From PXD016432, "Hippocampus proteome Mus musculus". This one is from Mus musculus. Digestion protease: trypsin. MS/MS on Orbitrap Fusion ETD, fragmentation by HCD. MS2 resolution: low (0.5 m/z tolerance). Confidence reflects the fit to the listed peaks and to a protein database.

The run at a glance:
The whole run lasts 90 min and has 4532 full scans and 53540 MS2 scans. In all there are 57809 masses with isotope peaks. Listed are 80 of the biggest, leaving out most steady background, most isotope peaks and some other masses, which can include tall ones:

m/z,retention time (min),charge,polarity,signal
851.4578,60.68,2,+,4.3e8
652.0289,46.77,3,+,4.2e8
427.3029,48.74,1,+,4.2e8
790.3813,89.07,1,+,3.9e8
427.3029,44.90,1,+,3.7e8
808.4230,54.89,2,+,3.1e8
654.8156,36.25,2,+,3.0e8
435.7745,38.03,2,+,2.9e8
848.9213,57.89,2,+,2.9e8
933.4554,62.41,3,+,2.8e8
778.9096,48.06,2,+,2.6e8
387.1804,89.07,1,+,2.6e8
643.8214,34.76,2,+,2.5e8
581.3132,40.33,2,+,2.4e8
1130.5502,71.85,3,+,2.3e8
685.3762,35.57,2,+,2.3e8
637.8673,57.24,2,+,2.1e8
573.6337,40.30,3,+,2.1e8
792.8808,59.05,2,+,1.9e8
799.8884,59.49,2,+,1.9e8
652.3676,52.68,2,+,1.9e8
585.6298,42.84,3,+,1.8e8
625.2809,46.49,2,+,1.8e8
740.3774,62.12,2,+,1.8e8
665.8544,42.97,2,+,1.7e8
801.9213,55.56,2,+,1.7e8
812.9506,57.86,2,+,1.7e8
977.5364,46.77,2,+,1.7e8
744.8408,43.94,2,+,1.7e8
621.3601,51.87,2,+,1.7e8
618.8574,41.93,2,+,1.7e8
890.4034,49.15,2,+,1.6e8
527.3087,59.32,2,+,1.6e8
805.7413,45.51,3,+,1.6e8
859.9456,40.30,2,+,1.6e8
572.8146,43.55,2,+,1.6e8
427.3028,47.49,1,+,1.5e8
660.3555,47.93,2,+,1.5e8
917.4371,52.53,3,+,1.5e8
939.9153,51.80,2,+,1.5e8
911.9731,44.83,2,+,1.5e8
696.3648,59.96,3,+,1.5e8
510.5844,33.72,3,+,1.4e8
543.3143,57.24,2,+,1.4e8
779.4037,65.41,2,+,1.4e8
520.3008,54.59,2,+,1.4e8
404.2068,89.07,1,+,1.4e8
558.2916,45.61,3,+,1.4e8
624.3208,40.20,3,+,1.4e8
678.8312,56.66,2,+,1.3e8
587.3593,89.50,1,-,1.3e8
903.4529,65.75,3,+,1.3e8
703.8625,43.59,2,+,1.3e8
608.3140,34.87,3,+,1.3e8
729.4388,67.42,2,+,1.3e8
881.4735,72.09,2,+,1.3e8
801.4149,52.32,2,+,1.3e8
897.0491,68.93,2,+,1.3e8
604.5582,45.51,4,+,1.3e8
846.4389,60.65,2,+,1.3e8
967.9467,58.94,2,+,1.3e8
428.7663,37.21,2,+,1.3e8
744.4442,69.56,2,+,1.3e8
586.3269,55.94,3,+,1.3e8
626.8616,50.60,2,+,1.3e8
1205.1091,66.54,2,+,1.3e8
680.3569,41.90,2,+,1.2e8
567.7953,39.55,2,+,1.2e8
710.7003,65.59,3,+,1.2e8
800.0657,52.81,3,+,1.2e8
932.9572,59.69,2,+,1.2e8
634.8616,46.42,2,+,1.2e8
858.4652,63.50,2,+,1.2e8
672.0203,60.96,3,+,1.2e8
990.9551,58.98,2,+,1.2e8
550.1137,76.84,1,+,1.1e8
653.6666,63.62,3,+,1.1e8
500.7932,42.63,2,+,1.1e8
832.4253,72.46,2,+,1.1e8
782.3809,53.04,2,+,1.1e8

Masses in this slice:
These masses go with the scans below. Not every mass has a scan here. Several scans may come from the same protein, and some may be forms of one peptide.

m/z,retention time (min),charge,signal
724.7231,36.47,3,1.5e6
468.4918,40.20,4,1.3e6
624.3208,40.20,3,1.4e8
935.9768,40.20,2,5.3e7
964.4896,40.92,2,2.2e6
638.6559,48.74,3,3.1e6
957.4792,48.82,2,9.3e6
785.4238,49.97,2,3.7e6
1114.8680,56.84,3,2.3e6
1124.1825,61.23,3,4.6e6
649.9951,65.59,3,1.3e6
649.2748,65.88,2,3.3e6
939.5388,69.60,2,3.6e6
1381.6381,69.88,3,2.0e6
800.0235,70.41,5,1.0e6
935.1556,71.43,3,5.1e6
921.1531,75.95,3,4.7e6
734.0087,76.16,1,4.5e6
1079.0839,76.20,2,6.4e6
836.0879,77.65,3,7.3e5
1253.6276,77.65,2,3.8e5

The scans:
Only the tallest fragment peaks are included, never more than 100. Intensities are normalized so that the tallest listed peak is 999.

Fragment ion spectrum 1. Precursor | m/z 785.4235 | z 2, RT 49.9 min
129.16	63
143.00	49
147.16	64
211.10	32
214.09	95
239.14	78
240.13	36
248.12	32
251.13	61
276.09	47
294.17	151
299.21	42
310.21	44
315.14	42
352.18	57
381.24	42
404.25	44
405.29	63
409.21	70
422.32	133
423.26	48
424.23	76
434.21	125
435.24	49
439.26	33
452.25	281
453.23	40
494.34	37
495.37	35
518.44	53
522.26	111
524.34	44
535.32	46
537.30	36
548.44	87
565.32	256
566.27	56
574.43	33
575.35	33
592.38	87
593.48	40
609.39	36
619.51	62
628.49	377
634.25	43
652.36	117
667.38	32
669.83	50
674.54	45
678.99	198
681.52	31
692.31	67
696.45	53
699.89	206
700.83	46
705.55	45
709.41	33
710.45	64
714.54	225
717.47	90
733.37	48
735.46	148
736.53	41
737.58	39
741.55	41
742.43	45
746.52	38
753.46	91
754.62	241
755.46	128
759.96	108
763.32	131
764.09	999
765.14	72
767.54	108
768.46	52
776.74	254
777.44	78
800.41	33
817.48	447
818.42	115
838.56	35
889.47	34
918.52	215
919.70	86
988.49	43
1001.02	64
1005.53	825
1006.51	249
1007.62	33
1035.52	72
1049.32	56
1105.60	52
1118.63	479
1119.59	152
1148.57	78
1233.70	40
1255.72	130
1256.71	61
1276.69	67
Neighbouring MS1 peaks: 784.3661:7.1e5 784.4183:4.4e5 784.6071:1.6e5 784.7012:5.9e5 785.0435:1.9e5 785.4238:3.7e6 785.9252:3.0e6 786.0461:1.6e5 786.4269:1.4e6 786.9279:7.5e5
Leading candidate: [Carbamyl]-VATHLSTPQGLQFK
Estimated confidence: 0.80
Close rivals: none of these, probability 0.20
What each peak is: 129.16 y1-H2O | 143.00 b1 | 147.16 y1 | 214.09 b2 | 294.17 y2 | 315.14 b3 | 404.25 y3-H2O | 405.29 y3-NH3 | 409.21 y7++ | 422.32 y3 | 423.26 y3 isotope | 424.23 a4 | 434.21 b4-H2O | 452.25 b4 | 453.23 b4 isotope | 535.32 y4 | 537.30 a5 | 565.32 b5 | 566.27 b5 isotope | 574.43 y5-H2O | 592.38 y5 | 593.48 y5 isotope | 628.49 y11++ | 634.25 b6-H2O | 652.36 b6 | 678.99 y12++ | 714.54 y13++ | 735.46 b7-H2O | 736.53 b7-H2O isotope | 753.46 b7 | 776.74 p-H2O++ | 800.41 y7-NH3 | 817.48 y7 | 818.42 y7 isotope | 918.52 y8 | 919.70 y8 isotope | 988.49 y9-NH3 | 1005.53 y9 | 1006.51 y9 isotope | 1035.52 b10 | 1118.63 y10 | 1119.59 y10 isotope | 1148.57 b11 | 1255.72 y11 | 1256.71 y11 isotope | 1276.69 b12

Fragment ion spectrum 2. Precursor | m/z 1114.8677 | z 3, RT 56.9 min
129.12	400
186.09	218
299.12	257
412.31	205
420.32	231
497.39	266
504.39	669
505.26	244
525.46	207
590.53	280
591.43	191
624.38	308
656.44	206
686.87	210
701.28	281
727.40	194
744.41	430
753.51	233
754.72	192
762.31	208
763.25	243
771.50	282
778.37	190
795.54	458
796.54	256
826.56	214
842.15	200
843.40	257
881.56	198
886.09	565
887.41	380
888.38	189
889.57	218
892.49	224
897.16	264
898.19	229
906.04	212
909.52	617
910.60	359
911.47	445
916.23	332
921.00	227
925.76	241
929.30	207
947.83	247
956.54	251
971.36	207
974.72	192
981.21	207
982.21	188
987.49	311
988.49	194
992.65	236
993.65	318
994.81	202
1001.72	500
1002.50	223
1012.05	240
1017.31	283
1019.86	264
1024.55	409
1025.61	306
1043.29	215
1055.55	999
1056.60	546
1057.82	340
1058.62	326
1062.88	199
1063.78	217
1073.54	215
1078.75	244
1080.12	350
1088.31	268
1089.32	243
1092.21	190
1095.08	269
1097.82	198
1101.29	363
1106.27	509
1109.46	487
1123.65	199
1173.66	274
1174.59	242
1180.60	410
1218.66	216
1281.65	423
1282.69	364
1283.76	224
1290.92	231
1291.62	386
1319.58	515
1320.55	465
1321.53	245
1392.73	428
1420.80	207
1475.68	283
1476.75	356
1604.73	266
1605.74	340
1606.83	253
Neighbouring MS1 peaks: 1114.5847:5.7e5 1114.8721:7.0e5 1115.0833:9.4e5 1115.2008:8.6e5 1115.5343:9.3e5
Leading candidate: [Carbamyl]-LC[Carbamidomethyl]DKTTPTGWTLDQC[Carbamidomethyl]IQTGVDNPGHPFIK
Estimated confidence: 0.30
Close rivals: LC[Carbamidomethyl]DK[Carbamyl]TTPTGWTLDQC[Carbamidomethyl]IQTGVDNPGHPFIK, probability 0.05; none of these, probability 0.65
What each peak is, taking the likeliest candidate: 129.12 a1 or y1-H2O | 299.12 b2-H2O | 504.39 y4 | 505.26 y4 isotope | 744.41 b6-H2O | 762.31 b6 or y14++ | 795.54 y7 | 796.54 y7 isotope | 842.15 y15++ | 892.49 y8-NH3 | 897.16 y16-H2O++ | 906.04 y16++ | 909.52 y8 | 910.60 y8 isotope | 971.36 y26+++ | 1024.55 y9 | 1025.61 y9 isotope | 1062.88 y28+++ | 1123.65 y10 | 1180.60 y11 | 1281.65 y12 | 1282.69 y12 isotope | 1291.62 y23++

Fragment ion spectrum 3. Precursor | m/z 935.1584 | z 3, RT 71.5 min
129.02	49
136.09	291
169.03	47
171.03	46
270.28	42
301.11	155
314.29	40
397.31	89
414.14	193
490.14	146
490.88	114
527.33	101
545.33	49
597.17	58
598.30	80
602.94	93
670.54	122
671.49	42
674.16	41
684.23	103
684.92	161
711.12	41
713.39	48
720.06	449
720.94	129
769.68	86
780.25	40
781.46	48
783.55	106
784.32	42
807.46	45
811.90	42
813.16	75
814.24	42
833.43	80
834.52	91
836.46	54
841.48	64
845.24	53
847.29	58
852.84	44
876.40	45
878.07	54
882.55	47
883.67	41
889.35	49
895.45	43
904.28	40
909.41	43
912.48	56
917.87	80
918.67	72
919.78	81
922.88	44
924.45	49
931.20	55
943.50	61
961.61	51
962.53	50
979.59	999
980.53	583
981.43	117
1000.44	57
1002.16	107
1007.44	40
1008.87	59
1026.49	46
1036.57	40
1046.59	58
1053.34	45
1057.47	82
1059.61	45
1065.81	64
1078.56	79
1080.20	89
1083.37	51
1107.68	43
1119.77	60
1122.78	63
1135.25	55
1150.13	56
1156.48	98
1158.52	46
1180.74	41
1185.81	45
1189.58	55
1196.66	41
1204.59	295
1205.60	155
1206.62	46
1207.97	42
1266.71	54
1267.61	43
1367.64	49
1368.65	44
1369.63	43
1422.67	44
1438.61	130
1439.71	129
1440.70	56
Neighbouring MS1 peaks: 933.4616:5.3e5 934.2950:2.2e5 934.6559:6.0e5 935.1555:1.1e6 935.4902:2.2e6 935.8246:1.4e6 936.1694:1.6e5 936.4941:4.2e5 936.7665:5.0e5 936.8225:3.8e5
Leading candidate: [Carbamyl]-GAEILADTFKDYAVSTVPVADSLHLK
Estimated confidence: 0.70
Close rivals: none of these, probability 0.30
What each peak is: 136.09 Imm-Y | 301.11 b3 | 397.31 y3 | 414.14 b4 | 527.33 b5 | 545.33 b10++ | 598.30 b6 | 602.94 b11++ | 684.23 b12++ | 713.39 b7 | 720.06 b13++ | 769.68 b14++ | 783.55 y7 | 882.55 y8 | 943.50 b9-H2O | 979.59 y9 | 980.53 y9 isotope | 1002.16 b19-H2O++ | 1078.56 y10 | 1204.59 b11 | 1205.60 b11 isotope | 1266.71 y12 | 1267.61 y12 isotope | 1367.64 b12 | 1368.65 b12 isotope | 1438.61 b13 | 1439.71 b13 isotope

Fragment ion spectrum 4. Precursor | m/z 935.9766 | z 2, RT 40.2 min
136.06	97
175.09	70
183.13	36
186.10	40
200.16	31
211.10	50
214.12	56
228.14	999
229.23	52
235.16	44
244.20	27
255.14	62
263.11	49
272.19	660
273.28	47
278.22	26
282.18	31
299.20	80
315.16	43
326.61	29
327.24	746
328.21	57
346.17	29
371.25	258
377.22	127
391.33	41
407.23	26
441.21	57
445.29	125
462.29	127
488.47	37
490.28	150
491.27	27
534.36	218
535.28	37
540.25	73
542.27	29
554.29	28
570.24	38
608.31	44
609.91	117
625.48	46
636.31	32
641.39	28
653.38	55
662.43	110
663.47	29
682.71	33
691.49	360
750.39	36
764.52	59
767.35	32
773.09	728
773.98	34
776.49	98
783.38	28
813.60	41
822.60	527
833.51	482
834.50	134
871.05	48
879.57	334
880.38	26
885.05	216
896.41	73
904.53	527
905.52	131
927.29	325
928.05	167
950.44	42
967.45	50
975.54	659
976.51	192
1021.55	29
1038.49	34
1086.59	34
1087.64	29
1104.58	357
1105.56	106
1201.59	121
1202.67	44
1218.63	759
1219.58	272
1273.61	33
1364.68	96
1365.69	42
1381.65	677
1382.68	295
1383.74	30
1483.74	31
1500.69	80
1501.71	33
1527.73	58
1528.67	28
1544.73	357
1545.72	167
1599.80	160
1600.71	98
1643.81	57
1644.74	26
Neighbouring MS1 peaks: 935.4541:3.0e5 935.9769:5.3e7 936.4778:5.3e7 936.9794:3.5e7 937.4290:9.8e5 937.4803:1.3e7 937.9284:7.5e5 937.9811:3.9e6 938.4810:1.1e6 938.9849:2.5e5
Leading candidate: INVYYNEAAGNKYVPR
Estimated confidence: 0.99
What each peak is: 136.06 Imm-Y | 175.09 y1 | 200.16 a2 | 211.10 b2-NH3 | 228.14 b2 | 255.14 y2-NH3 | 272.19 y2 | 299.20 a3 | 327.24 b3 | 371.25 y3 | 462.29 a4 | 488.47 y9++ | 490.28 b4 | 491.27 b4 isotope | 534.36 y4 | 535.28 y4 isotope | 609.91 y11++ | 625.48 a5 | 636.31 b5-NH3 | 653.38 b5 | 662.43 y5 | 663.47 y5 isotope | 691.49 y12++ | 750.39 b6-NH3 | 767.35 b6 | 773.09 y13++ | 776.49 y6 | 822.60 y14++ | 833.51 y7 | 834.50 y7 isotope | 879.57 y15++ | 896.41 b7 | 904.53 y8 | 905.52 y8 isotope | 927.29 p-H2O++ | 950.44 b8-NH3 | 967.45 b8 | 975.54 y9 | 976.51 y9 isotope | 1021.55 b9-NH3 | 1038.49 b9 | 1086.59 y10-H2O | 1104.58 y10 | 1105.56 y10 isotope | 1201.59 y11-NH3 | 1202.67 y11-NH3 isotope | 1218.63 y11 | 1219.58 y11 isotope | 1364.68 y12-NH3 | 1365.69 y12-NH3 isotope | 1381.65 y12 | 1382.68 y12 isotope | 1483.74 b13-NH3 | 1500.69 b13 | 1501.71 b13 isotope | 1527.73 y13-NH3 | 1528.67 y13-NH3 isotope | 1544.73 y13 | 1545.72 y13 isotope | 1599.80 b14 | 1600.71 b14 isotope | 1643.81 y14 | 1644.74 y14 isotope

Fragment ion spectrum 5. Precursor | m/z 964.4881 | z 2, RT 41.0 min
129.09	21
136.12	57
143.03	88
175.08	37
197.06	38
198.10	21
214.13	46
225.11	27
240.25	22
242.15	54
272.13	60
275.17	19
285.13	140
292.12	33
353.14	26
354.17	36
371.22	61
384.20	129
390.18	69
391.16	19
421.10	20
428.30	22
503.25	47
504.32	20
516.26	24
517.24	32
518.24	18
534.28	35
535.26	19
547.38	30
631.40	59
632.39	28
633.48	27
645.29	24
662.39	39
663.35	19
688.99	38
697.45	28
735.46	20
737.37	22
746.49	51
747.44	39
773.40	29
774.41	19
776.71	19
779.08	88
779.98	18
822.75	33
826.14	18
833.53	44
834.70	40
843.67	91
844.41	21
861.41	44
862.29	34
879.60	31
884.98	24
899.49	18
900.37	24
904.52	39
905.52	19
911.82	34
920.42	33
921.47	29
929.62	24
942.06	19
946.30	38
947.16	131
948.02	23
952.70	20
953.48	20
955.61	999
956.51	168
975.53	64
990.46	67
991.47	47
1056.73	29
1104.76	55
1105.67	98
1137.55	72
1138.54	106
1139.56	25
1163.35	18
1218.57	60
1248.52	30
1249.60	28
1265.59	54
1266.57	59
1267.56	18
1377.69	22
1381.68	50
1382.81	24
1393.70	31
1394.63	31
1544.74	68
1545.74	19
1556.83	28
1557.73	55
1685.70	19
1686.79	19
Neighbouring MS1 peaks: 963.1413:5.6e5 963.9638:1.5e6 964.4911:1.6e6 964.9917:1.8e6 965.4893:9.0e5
Compared with scan 4, the neutral mass is about 57.02 Da heavier. The peaks in common include scan 4's y5, y7, y8, y9, y11, y12, y13 and y15++. Shifted by that mass: that scan's b2 to 285.13, b3 to 384.20, b4 to 547.38, b13 to 1557.73.
Leading candidate: [Carbamidomethyl]-INVYYNEAAGNKYVPR
Estimated confidence: 0.90
What each peak is: 136.12 Imm-Y | 143.03 a1 | 175.08 y1 | 272.13 y2 | 285.13 b2 | 353.14 y3-H2O | 354.17 y3-NH3 | 371.22 y3 | 384.20 b3 | 516.26 y4-H2O | 517.24 y4-NH3 | 534.28 y4 | 547.38 b4 | 645.29 y5-NH3 | 662.39 y5 | 663.35 y5 isotope | 833.53 y7 | 879.60 y15++ | 904.52 y8 | 905.52 y8 isotope | 955.61 p-H2O++ | 975.53 y9 | 1218.57 y11 | 1248.52 b11-H2O | 1266.57 b11 | 1267.56 b11 isotope | 1377.69 b12-NH3 | 1381.68 y12 | 1382.81 y12 isotope | 1394.63 b12 | 1544.74 y13 | 1545.74 y13 isotope | 1557.73 b13

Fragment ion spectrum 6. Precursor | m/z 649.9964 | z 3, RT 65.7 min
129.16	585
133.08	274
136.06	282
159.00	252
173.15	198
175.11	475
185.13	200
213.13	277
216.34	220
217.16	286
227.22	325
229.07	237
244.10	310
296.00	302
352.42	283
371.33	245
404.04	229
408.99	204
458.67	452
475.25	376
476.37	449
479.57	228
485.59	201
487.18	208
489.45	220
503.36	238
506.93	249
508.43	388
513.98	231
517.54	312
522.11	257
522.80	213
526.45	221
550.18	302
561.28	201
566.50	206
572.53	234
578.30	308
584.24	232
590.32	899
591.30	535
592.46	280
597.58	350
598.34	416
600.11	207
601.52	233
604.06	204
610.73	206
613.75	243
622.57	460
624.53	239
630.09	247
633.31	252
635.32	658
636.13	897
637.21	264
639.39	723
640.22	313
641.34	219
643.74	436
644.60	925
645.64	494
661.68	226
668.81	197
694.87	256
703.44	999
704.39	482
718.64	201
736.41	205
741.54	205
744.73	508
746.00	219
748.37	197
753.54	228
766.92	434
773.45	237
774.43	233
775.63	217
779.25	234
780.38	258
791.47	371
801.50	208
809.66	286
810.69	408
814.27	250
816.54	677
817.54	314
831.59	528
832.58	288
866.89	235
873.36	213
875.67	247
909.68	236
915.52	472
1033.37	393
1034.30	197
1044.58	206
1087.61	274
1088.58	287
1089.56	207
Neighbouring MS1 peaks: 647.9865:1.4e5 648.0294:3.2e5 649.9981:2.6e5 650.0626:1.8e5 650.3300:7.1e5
Leading candidate: [Carbamyl]-DKEEDMLEVLLDATKR
Estimated confidence: 0.85
Close rivals: none of these, probability 0.15
What each peak is: 159.00 b1 | 175.11 y1 | 458.67 y8++ | 475.25 y4 | 517.54 b8++ | 522.80 y9++ | 590.32 y5 | 597.58 y15+++ | 703.44 y6 | 704.39 y6 isotope | 766.92 y13++ | 816.54 y7 | 817.54 y7 isotope | 831.59 y14++ | 915.52 y8 | 1033.37 b8 | 1034.30 b8 isotope | 1044.58 y9

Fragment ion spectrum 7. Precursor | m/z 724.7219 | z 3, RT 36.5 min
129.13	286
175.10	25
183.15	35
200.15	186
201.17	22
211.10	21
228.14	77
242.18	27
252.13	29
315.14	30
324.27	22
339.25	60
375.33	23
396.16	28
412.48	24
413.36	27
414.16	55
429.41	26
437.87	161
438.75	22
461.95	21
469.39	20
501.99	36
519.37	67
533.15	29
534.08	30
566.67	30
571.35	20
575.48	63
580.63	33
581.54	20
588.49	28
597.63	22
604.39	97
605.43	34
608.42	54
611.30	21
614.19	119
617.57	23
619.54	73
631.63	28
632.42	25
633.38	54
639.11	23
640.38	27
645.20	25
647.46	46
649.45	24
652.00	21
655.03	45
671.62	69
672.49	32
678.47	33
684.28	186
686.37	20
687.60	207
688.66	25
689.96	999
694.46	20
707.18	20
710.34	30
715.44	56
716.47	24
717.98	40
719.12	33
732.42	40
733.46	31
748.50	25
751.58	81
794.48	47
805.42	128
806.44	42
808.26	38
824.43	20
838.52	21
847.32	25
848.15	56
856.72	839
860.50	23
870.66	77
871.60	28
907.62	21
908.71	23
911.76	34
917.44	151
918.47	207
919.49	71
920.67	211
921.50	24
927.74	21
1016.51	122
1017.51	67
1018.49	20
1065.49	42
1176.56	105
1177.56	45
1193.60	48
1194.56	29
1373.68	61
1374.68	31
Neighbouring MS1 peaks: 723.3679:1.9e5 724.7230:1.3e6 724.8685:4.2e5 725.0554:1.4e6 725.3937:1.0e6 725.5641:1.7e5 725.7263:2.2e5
Leading candidate: NLKPIKPM[Carbamidomethyl]QFLGDEETVR
Estimated confidence: 0.60
Close rivals: NLKPIK[Carbamidomethyl]PMQFLGDEETVR, probability 0.10; none of these, probability 0.30
What each peak is, taking the likeliest candidate: 175.10 y1 | 200.15 a2 | 228.14 b2 | 375.33 y3 | 633.38 y5 | 684.28 b11++ | 694.46 b6 | 748.50 y6 | 805.42 y7 | 806.44 y7 isotope | 860.50 y14++ | 918.47 y8 | 919.49 y8 isotope | 1065.49 y9 | 1176.56 y10-NH3 | 1177.56 y10-NH3 isotope | 1193.60 y10 | 1194.56 y10 isotope

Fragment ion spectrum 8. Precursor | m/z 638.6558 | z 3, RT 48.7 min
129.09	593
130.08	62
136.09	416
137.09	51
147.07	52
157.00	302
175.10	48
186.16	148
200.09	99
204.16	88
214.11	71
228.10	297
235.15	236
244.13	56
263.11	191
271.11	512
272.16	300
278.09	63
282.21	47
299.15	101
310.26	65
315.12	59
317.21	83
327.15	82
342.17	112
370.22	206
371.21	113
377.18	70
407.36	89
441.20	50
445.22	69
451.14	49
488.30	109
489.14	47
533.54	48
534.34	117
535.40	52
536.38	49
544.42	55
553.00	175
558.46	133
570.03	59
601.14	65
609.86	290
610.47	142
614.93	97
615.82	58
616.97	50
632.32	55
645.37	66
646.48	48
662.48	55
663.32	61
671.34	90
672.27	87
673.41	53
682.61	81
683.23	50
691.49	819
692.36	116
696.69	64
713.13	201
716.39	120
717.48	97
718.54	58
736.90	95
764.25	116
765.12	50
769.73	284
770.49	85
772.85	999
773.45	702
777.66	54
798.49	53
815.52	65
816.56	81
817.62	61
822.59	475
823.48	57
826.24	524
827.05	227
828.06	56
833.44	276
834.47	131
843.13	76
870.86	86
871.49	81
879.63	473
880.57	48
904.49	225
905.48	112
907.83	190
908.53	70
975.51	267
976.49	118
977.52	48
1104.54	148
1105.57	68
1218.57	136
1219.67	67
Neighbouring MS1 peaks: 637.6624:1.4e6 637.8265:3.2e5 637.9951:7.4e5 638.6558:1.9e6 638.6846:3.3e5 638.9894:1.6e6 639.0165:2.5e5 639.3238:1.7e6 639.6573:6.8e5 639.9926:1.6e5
Relative to scan 5, the neutral mass is about 14.02 Da lighter. The peaks in common include scan 5's y3, y4, y5, y7, y8, y9, y11 and y15++. Moved by the same mass: scan 5's b2 to 271.11, b3 to 370.22.
Leading candidate: [Carbamyl]-INVYYNEAAGNKYVPR
Estimated confidence: 0.90
What each peak is: 129.09 a1 | 136.09 Imm-Y | 157.00 b1 | 175.10 y1 | 271.11 b2 | 272.16 y2 | 342.17 a3 | 370.22 b3 | 371.21 y3 | 488.30 y9++ | 534.34 y4 | 535.40 y4 isotope | 553.00 y10++ | 609.86 y11++ | 645.37 y5-NH3 | 662.48 y5 | 691.49 y12++ | 772.85 y13++ or b13++ | 815.52 y7-H2O | 822.59 y14++ | 833.44 y7 | 834.47 y7 isotope | 879.63 y15++ | 904.49 y8 | 905.48 y8 isotope | 975.51 y9 | 976.49 y9 isotope | 1104.54 y10 | 1105.57 y10 isotope | 1218.57 y11 | 1219.67 y11 isotope

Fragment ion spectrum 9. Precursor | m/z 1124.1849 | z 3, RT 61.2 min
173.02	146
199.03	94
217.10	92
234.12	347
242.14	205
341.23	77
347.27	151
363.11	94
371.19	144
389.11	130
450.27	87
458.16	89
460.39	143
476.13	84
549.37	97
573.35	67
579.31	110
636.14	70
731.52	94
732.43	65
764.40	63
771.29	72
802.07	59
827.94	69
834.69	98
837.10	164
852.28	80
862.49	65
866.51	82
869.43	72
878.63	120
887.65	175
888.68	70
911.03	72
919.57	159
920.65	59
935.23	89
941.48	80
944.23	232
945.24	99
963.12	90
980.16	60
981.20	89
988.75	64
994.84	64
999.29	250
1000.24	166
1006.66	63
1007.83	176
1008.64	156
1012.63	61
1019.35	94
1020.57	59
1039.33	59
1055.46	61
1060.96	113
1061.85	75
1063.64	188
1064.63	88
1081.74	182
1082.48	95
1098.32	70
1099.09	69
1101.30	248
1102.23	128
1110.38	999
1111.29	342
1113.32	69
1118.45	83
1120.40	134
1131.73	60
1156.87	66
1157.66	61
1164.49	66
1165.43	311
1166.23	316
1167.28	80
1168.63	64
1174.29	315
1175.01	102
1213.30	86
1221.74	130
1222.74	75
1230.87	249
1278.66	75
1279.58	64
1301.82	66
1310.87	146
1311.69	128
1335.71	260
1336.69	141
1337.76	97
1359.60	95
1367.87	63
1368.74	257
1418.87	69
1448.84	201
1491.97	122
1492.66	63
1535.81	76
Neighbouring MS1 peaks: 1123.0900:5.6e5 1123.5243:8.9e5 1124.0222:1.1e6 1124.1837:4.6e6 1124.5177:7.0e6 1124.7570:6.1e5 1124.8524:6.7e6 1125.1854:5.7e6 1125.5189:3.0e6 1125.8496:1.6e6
Leading candidate: [Carbamyl]-ESESC[Carbamidomethyl]DC[Carbamidomethyl]LQGFQLTHSLGGGTGSGMGTLLISK
Estimated confidence: 0.85
Close rivals: none of these, probability 0.15
What each peak is: 173.02 b1 | 217.10 y2-NH3 | 234.12 y2 | 242.14 b2-H2O | 347.27 y3 | 371.19 b3-H2O | 389.11 b3 | 458.16 b4-H2O | 460.39 y4 | 476.13 b4 | 573.35 y5 | 636.14 b5 | 731.52 y7 | 827.94 y18-H2O++ | 837.10 y18++ | 862.49 y8 | 878.63 y19-H2O++ | 887.65 y19++ | 919.57 y9 | 920.65 y9 isotope | 935.23 y20-H2O++ | 944.23 y20++ | 1006.66 y10 | 1063.64 y11 | 1064.63 y11 isotope | 1081.74 y22++ | 1101.30 y23-H2O++ | 1110.38 y23++ | 1118.45 p-H2O+++ | 1174.29 y24++ | 1221.74 y13 | 1222.74 y13 isotope | 1230.87 y25++ | 1278.66 y14 | 1279.58 y14 isotope | 1301.82 y26-H2O++ | 1310.87 y26++ | 1335.71 y15 | 1336.69 y15 isotope | 1448.84 y16 | 1491.97 y29++ | 1535.81 y17

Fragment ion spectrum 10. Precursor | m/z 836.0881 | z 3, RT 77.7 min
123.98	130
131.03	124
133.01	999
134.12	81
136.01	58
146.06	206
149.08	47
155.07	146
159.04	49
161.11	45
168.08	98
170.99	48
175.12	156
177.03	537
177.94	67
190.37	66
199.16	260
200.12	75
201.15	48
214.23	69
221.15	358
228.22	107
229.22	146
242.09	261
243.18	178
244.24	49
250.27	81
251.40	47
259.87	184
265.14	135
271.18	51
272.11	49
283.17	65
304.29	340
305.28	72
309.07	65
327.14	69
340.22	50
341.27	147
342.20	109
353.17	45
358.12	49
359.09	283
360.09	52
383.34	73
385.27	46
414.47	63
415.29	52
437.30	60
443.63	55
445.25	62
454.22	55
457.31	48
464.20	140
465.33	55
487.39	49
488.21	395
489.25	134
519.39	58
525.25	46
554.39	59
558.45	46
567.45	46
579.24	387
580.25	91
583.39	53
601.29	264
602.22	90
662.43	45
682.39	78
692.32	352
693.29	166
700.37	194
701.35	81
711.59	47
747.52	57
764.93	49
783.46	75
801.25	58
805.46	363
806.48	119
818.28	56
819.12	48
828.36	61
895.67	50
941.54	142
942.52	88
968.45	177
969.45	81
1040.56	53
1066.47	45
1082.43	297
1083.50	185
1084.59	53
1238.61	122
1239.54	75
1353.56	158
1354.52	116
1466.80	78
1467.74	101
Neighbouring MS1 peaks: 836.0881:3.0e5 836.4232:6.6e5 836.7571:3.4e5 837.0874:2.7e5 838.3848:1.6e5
Leading candidate: [Carbamyl]-SEVELVQLVIDGVNYLIDC[Carbamidomethyl]ER
Estimated confidence: 0.90
What each peak is: 131.03 b1 | 136.01 Imm-Y | 175.12 y1 | 242.09 b2-H2O | 304.29 y2 | 359.09 b3 | 360.09 b3 isotope | 464.20 y3 | 465.33 y3 isotope | 488.21 b4 | 489.25 b4 isotope | 579.24 y4 | 580.25 y4 isotope | 601.29 b5 | 602.22 b5 isotope | 682.39 b6-H2O | 692.32 y5 | 693.29 y5 isotope | 700.37 b6 | 701.35 b6 isotope | 783.46 y13++ | 805.46 y6 | 806.48 y6 isotope | 828.36 b7 | 941.54 b8 | 942.52 b8 isotope | 968.45 y7 | 969.45 y7 isotope | 1040.56 b9 | 1082.43 y8 | 1083.50 y8 isotope | 1238.61 y10 | 1239.54 y10 isotope | 1353.56 y11 | 1354.52 y11 isotope | 1466.80 y12

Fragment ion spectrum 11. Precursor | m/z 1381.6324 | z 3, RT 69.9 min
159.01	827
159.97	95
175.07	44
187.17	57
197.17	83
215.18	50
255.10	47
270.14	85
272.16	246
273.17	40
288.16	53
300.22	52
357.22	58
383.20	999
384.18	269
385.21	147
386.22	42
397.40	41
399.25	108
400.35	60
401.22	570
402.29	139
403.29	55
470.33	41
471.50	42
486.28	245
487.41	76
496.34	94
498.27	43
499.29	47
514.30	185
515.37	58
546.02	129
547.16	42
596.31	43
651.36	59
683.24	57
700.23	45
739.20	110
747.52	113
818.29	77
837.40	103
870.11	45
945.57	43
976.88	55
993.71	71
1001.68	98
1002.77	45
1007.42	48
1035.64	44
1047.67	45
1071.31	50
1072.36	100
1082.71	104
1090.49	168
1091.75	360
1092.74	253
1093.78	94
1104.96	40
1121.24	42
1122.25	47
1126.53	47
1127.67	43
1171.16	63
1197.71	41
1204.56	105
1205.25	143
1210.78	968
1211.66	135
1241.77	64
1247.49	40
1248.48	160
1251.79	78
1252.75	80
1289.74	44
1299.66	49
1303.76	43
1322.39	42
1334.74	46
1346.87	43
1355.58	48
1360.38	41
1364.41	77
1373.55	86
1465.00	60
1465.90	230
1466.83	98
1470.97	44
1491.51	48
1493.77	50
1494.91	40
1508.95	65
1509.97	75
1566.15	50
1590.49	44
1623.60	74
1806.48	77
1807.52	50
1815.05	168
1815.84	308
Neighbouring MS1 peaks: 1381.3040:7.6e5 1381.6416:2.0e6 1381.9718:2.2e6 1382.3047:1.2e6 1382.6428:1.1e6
Leading candidate: LTWIPGDDNNSPITDYVVQ[Deamidated]FEEDQFQPGVWHDHSR
Estimated confidence: 0.45
Close rivals: LTWIPGDDNN[Deamidated]SPITDYVVQFEEDQFQPGVWHDHSR, probability 0.25; LTWIPGDDN[Deamidated]NSPITDYVVQFEEDQFQPGVWHDHSR, probability 0.05; none of these, probability 0.25
What each peak is, taking the likeliest candidate: 159.01 Imm-W | 175.07 y1 | 187.17 a2 | 197.17 b2-H2O | 215.18 b2 | 383.20 b3-H2O | 384.18 b3-H2O isotope | 399.25 y3 | 401.22 b3 | 402.29 b3 isotope | 486.28 a4 | 496.34 b4-H2O | 514.30 b4 or y4 | 546.02 y9++ | 651.36 y5 | 747.52 y12++ | 837.40 y6 | 1007.42 y16++ | 1072.36 y17++ or y9-H2O | 1082.71 y27+++ | 1090.49 y9 | 1126.53 b10 | 1171.16 y19++ | 1210.78 y31+++ | 1248.48 y32+++ | 1252.75 y20++ | 1465.90 y24++ | 1493.77 y12 | 1494.91 y12 isotope | 1566.15 y26++ | 1815.05 y31++ or b31++

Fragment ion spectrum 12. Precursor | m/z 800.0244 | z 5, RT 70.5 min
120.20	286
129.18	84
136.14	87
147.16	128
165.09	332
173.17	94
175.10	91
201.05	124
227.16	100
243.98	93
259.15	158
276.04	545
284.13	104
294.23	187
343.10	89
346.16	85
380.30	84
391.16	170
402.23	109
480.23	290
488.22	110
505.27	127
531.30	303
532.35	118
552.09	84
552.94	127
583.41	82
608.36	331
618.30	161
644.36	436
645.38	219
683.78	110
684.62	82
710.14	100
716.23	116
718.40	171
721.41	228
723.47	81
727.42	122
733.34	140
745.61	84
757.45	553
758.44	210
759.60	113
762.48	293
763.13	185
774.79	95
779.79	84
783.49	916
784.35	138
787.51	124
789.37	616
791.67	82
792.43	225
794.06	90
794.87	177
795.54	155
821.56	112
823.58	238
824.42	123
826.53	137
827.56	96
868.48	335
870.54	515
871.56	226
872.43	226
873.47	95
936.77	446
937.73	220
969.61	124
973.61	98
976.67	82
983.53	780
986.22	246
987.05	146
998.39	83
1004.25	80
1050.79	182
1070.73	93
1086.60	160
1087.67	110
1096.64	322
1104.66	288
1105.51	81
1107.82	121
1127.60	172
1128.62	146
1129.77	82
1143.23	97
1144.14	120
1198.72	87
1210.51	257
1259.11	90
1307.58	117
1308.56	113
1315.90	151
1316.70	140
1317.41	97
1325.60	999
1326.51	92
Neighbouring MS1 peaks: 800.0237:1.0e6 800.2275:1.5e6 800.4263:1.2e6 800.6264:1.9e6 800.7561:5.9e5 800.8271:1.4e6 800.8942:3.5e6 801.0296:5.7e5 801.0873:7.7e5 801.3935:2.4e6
Leading candidate: SLLGKDVLFLKDC[Carbamidomethyl]VGPEVENAC[Carbamidomethyl]ANPAAGTVILLENLR
Estimated confidence: 0.98
What each peak is: 120.20 Imm-F | 173.17 a2 | 175.10 y1 | 201.05 b2 | 402.23 y3 | 531.30 y4 | 532.35 y4 isotope | 608.36 b11++ | 644.36 y5 | 645.38 y5 isotope | 745.61 b13++ | 757.45 y6 | 758.44 y6 isotope | 823.58 b15++ | 826.53 b8 | 870.54 y7 | 871.56 y7 isotope | 936.77 b17++ | 969.61 y8 | 973.61 b9 | 986.22 b18++ | 1050.79 b19++ | 1070.73 y9 | 1086.60 b10 | 1087.67 b10 isotope | 1107.82 b20++ | 1127.60 y10 or y21++ | 1143.23 b21++ | 1198.72 y11 | 1315.90 b24++

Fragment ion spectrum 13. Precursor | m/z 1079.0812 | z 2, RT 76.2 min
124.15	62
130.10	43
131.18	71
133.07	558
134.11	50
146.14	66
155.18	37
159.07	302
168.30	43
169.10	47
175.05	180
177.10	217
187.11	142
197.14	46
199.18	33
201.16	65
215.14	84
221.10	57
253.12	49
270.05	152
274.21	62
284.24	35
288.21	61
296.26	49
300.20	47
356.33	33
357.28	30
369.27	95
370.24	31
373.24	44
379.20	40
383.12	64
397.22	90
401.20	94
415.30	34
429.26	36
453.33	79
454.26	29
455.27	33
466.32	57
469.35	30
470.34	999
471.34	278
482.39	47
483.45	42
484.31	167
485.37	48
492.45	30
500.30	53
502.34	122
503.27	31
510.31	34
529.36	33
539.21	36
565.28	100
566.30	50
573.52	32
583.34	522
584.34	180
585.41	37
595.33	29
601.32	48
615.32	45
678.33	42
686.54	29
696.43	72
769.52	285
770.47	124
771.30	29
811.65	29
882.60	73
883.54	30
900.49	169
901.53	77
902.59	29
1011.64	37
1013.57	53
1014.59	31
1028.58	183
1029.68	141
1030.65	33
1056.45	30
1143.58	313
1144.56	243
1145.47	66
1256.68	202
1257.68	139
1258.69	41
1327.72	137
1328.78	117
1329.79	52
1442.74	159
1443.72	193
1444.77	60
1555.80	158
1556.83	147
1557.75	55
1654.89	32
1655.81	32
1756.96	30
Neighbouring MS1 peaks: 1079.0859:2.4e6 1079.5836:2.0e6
Leading candidate: TLWTVLDAIDQMWLPVVR as its M+1 isotope
Estimated confidence: 0.75
Close rivals: none of these, probability 0.25
What each peak is: 159.07 Imm-W | 175.05 y1 | 187.11 a2 | 197.14 b2-H2O | 215.14 b2 | 274.21 y2 | 383.12 b3-H2O | 401.20 b3 | 453.33 y4-NH3 | 454.26 y4-NH3 isotope | 470.34 y4 | 471.34 y4 isotope | 484.31 b4-H2O | 485.37 b4-H2O isotope | 502.34 b4 | 503.27 b4 isotope | 565.28 y5-H2O | 583.34 y5 | 584.34 y5 isotope | 601.32 b5 | 686.54 a6 | 696.43 b6-H2O | 769.52 y6 | 770.47 y6 isotope | 900.49 b8 or y7 | 1011.64 y8-NH3 | 1013.57 b9 | 1014.59 b9 isotope | 1028.58 y8 | 1029.68 y8 isotope | 1143.58 y9 | 1144.56 y9 isotope | 1256.68 y10 or b11 | 1327.72 y11 | 1328.78 y11 isotope | 1442.74 y12 | 1555.80 y13 | 1556.83 y13 isotope | 1654.89 y14 | 1655.81 y14 isotope

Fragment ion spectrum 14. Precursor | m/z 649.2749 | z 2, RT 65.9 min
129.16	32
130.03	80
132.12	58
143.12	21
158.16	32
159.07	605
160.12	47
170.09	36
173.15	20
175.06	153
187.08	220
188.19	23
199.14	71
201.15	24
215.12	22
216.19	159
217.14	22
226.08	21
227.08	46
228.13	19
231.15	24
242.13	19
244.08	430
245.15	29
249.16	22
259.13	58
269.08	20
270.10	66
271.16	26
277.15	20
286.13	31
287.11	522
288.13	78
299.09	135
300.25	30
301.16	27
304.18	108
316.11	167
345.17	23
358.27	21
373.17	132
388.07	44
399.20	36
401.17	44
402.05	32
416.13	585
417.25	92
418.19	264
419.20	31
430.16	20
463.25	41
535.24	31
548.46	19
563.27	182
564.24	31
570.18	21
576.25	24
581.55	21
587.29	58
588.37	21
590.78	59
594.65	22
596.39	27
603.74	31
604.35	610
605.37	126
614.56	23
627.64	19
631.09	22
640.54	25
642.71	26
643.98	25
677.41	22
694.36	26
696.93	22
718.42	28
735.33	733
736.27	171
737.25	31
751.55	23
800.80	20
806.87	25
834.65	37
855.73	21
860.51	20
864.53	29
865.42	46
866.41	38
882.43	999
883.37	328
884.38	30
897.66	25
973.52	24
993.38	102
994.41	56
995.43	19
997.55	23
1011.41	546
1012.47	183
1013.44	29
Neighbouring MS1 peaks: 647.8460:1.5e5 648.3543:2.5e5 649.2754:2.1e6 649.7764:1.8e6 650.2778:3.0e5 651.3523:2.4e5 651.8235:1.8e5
Leading candidate: [Carbamyl]-GWEFMWNER
Estimated confidence: 0.85
Close rivals: none of these, probability 0.15
What each peak is: 159.07 Imm-W | 175.06 y1 | 259.13 a2 | 269.08 b2-H2O | 286.13 y2-H2O | 287.11 b2 | 304.18 y2 | 388.07 a3 | 401.17 y3-NH3 | 416.13 b3 | 417.25 b3 isotope | 418.19 y3 | 419.20 y3 isotope | 535.24 a4 | 563.27 b4 | 564.24 b4 isotope | 587.29 y4-NH3 | 588.37 y4-NH3 isotope | 604.35 y4 | 605.37 y4 isotope | 694.36 b5 | 735.33 y5 | 736.27 y5 isotope | 882.43 y6 | 883.37 y6 isotope | 993.38 y7-H2O | 1011.41 y7 | 1012.47 y7 isotope

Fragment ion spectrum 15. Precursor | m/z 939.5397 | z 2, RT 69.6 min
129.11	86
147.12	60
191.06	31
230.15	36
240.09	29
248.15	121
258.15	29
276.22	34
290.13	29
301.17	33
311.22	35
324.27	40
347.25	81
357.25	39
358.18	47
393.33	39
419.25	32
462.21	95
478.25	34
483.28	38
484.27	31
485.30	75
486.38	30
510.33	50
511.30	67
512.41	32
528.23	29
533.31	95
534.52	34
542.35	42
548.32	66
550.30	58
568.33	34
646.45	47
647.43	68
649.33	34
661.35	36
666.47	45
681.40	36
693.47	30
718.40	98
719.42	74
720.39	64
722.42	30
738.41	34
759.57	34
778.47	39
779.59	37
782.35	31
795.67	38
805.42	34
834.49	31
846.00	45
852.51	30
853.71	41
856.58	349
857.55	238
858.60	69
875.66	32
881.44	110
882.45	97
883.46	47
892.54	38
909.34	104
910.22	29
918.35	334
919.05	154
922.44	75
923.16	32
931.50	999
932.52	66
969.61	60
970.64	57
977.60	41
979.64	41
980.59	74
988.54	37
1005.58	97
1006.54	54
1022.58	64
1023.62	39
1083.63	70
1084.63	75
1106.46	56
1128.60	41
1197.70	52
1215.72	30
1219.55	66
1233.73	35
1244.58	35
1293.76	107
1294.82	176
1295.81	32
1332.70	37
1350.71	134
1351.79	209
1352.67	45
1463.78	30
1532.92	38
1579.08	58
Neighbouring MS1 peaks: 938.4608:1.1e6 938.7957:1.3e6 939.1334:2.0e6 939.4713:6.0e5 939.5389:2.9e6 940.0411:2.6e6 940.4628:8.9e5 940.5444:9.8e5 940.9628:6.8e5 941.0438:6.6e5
Leading candidate: K[Carbamyl]EGGLGPLNIPLLADVTK
Estimated confidence: 0.70
Close rivals: [Carbamyl]-KEGGLGPLNIPLLADVTK, probability 0.10; none of these, probability 0.20
What each peak is, taking the likeliest candidate: 129.11 y1-H2O | 147.12 y1 | 230.15 y2-H2O | 248.15 y2 | 301.17 b2 | 347.25 y3 | 358.18 b3 | 462.21 y4 | 485.30 y9++ | 510.33 b5-H2O | 511.30 b5-NH3 | 528.23 b5 | 533.31 y5 | 542.35 y10++ | 568.33 b6-NH3 | 646.45 y6 | 759.57 y7 | 778.47 b8-NH3 | 856.58 y8 | 857.55 y8 isotope | 881.44 a9 | 909.34 b9 | 910.22 b9 isotope | 931.50 p-NH3++ | 969.61 y9 | 1005.58 b10-NH3 | 1006.54 b10-NH3 isotope | 1022.58 b10 | 1023.62 b10 isotope | 1083.63 y10 | 1215.72 b12-NH3 | 1293.76 y12 | 1332.70 y13-H2O | 1350.71 y13 | 1463.78 y14

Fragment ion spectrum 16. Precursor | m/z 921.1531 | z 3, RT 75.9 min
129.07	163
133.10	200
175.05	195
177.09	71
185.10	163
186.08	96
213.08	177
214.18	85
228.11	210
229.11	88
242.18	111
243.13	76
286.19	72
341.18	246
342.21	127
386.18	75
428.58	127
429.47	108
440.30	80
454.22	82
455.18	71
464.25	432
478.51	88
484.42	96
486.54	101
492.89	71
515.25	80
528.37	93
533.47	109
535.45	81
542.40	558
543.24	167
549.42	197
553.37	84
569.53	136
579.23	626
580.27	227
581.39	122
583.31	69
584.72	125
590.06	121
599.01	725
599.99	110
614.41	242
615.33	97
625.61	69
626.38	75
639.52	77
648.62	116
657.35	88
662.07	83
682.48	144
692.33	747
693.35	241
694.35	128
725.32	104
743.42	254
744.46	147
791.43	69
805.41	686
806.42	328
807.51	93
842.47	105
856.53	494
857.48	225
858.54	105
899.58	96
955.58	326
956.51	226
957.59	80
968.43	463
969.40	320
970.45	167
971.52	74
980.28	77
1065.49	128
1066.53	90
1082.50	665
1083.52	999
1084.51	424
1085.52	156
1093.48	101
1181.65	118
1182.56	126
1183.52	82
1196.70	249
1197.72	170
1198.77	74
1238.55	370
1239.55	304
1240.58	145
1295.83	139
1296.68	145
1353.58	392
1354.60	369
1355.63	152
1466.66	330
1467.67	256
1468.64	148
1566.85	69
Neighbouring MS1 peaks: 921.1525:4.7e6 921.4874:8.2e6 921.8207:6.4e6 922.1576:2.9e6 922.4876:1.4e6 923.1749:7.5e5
Compared with scan 10, this peptide measures about 255.19 Da heavier. Recurring here: that scan's y4, y5, y6, y7, y8, y10, y11 and y12. Shifted by that mass: scan 10's b1 to 386.18 (b4 here), b3 to 614.41 (b6 here), b4 to 743.42 (b7 here), b5 to 856.53 (b8 here), b6 to 955.58 (b9 here).
Leading candidate: LGKSEVELVQLVIDGVNYLIDC[Carbamidomethyl]ER
Estimated confidence: 0.99
What each peak is: 175.05 y1 | 286.19 y2-H2O | 386.18 b4 | 464.25 y3 | 478.51 b9++ | 515.25 b5 | 542.40 b10++ | 579.23 y4 | 580.27 y4 isotope | 599.01 b11++ | 614.41 b6 | 615.33 b6 isotope | 639.52 b12-H2O++ | 648.62 b12++ | 692.33 y5 | 693.35 y5 isotope | 743.42 b7 | 744.46 b7 isotope | 791.43 b15++ | 805.41 y6 | 806.42 y6 isotope | 856.53 b8 | 857.48 b8 isotope | 955.58 b9 | 956.51 b9 isotope | 968.43 y7 | 969.40 y7 isotope | 1082.50 y8 | 1083.52 b10 | 1084.51 b10 isotope | 1181.65 y9 | 1196.70 b11 | 1197.72 b11 isotope | 1238.55 y10 | 1239.55 y10 isotope | 1295.83 b12 | 1353.58 y11 | 1354.60 y11 isotope | 1466.66 y12 | 1467.67 y12 isotope

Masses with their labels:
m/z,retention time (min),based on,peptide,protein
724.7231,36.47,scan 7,NLKPIKPM[Carbamidomethyl]QFLGDEETVR (uncertain),"Pgam1, if the peptide is right"
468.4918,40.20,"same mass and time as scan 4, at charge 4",INVYYNEAAGNKYVPR,Tubb2a
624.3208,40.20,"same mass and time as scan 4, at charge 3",INVYYNEAAGNKYVPR,Tubb2a
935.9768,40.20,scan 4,INVYYNEAAGNKYVPR,Tubb2a
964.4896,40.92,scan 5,[Carbamidomethyl]-INVYYNEAAGNKYVPR,Tubb2a
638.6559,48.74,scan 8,[Carbamyl]-INVYYNEAAGNKYVPR,Tubb2a
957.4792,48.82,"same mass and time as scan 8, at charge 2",[Carbamyl]-INVYYNEAAGNKYVPR,Tubb2a
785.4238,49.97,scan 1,[Carbamyl]-VATHLSTPQGLQFK (uncertain),"Tnr, if the peptide is right"
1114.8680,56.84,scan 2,[Carbamyl]-LC[Carbamidomethyl]DKTTPTGWTLDQC[Carbamidomethyl]IQTGVDNPGHPFIK (only a guess),"Ckmt1, if the peptide is right"
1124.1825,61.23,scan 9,[Carbamyl]-ESESC[Carbamidomethyl]DC[Carbamidomethyl]LQGFQLTHSLGGGTGSGMGTLLISK,Tubb2a (or a close relative)
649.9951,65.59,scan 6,[Carbamyl]-DKEEDMLEVLLDATKR,Tnr
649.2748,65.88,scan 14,[Carbamyl]-GWEFMWNER,Ckmt1 (or a close relative)
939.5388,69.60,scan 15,K[Carbamyl]EGGLGPLNIPLLADVTK (uncertain),"Prdx2, if the peptide is right"
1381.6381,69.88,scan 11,LTWIPGDDNNSPITDYVVQ[Deamidated]FEEDQFQPGVWHDHSR (only a guess),"Nfasc, if the peptide is right"
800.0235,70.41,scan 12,SLLGKDVLFLKDC[Carbamidomethyl]VGPEVENAC[Carbamidomethyl]ANPAAGTVILLENLR,Pgk1
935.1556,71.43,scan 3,[Carbamyl]-GAEILADTFKDYAVSTVPVADSLHLK (uncertain),"Ddah1, if the peptide is right"
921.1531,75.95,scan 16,LGKSEVELVQLVIDGVNYLIDC[Carbamidomethyl]ER,Ckmt1
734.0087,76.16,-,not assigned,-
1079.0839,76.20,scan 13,TLWTVLDAIDQMWLPVVR as its M+1 isotope (uncertain),"Pgam1, if the peptide is right"
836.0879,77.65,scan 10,[Carbamyl]-SEVELVQLVIDGVNYLIDC[Carbamidomethyl]ER,Ckmt1
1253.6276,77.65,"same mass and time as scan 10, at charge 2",[Carbamyl]-SEVELVQLVIDGVNYLIDC[Carbamidomethyl]ER,Ckmt1

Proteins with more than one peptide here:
- Scans 4, 5, 8 and 9: 2 peptides of Tubulin beta-2A chain (Tubb2a, Q7TMM9). These scans cover residues 47-62 and 123-154 of its 445 residues. 1 of the peptides could also come from a close relative.
- Scans 10, 14 and 16: 3 peptides of Creatine kinase U-type, mitochondrial (Ckmt1, P30275). These scans cover residues 302-310 and 376-399 of its 418 residues. 1 of the peptides could also come from a close relative. Scan 2 may belong here too.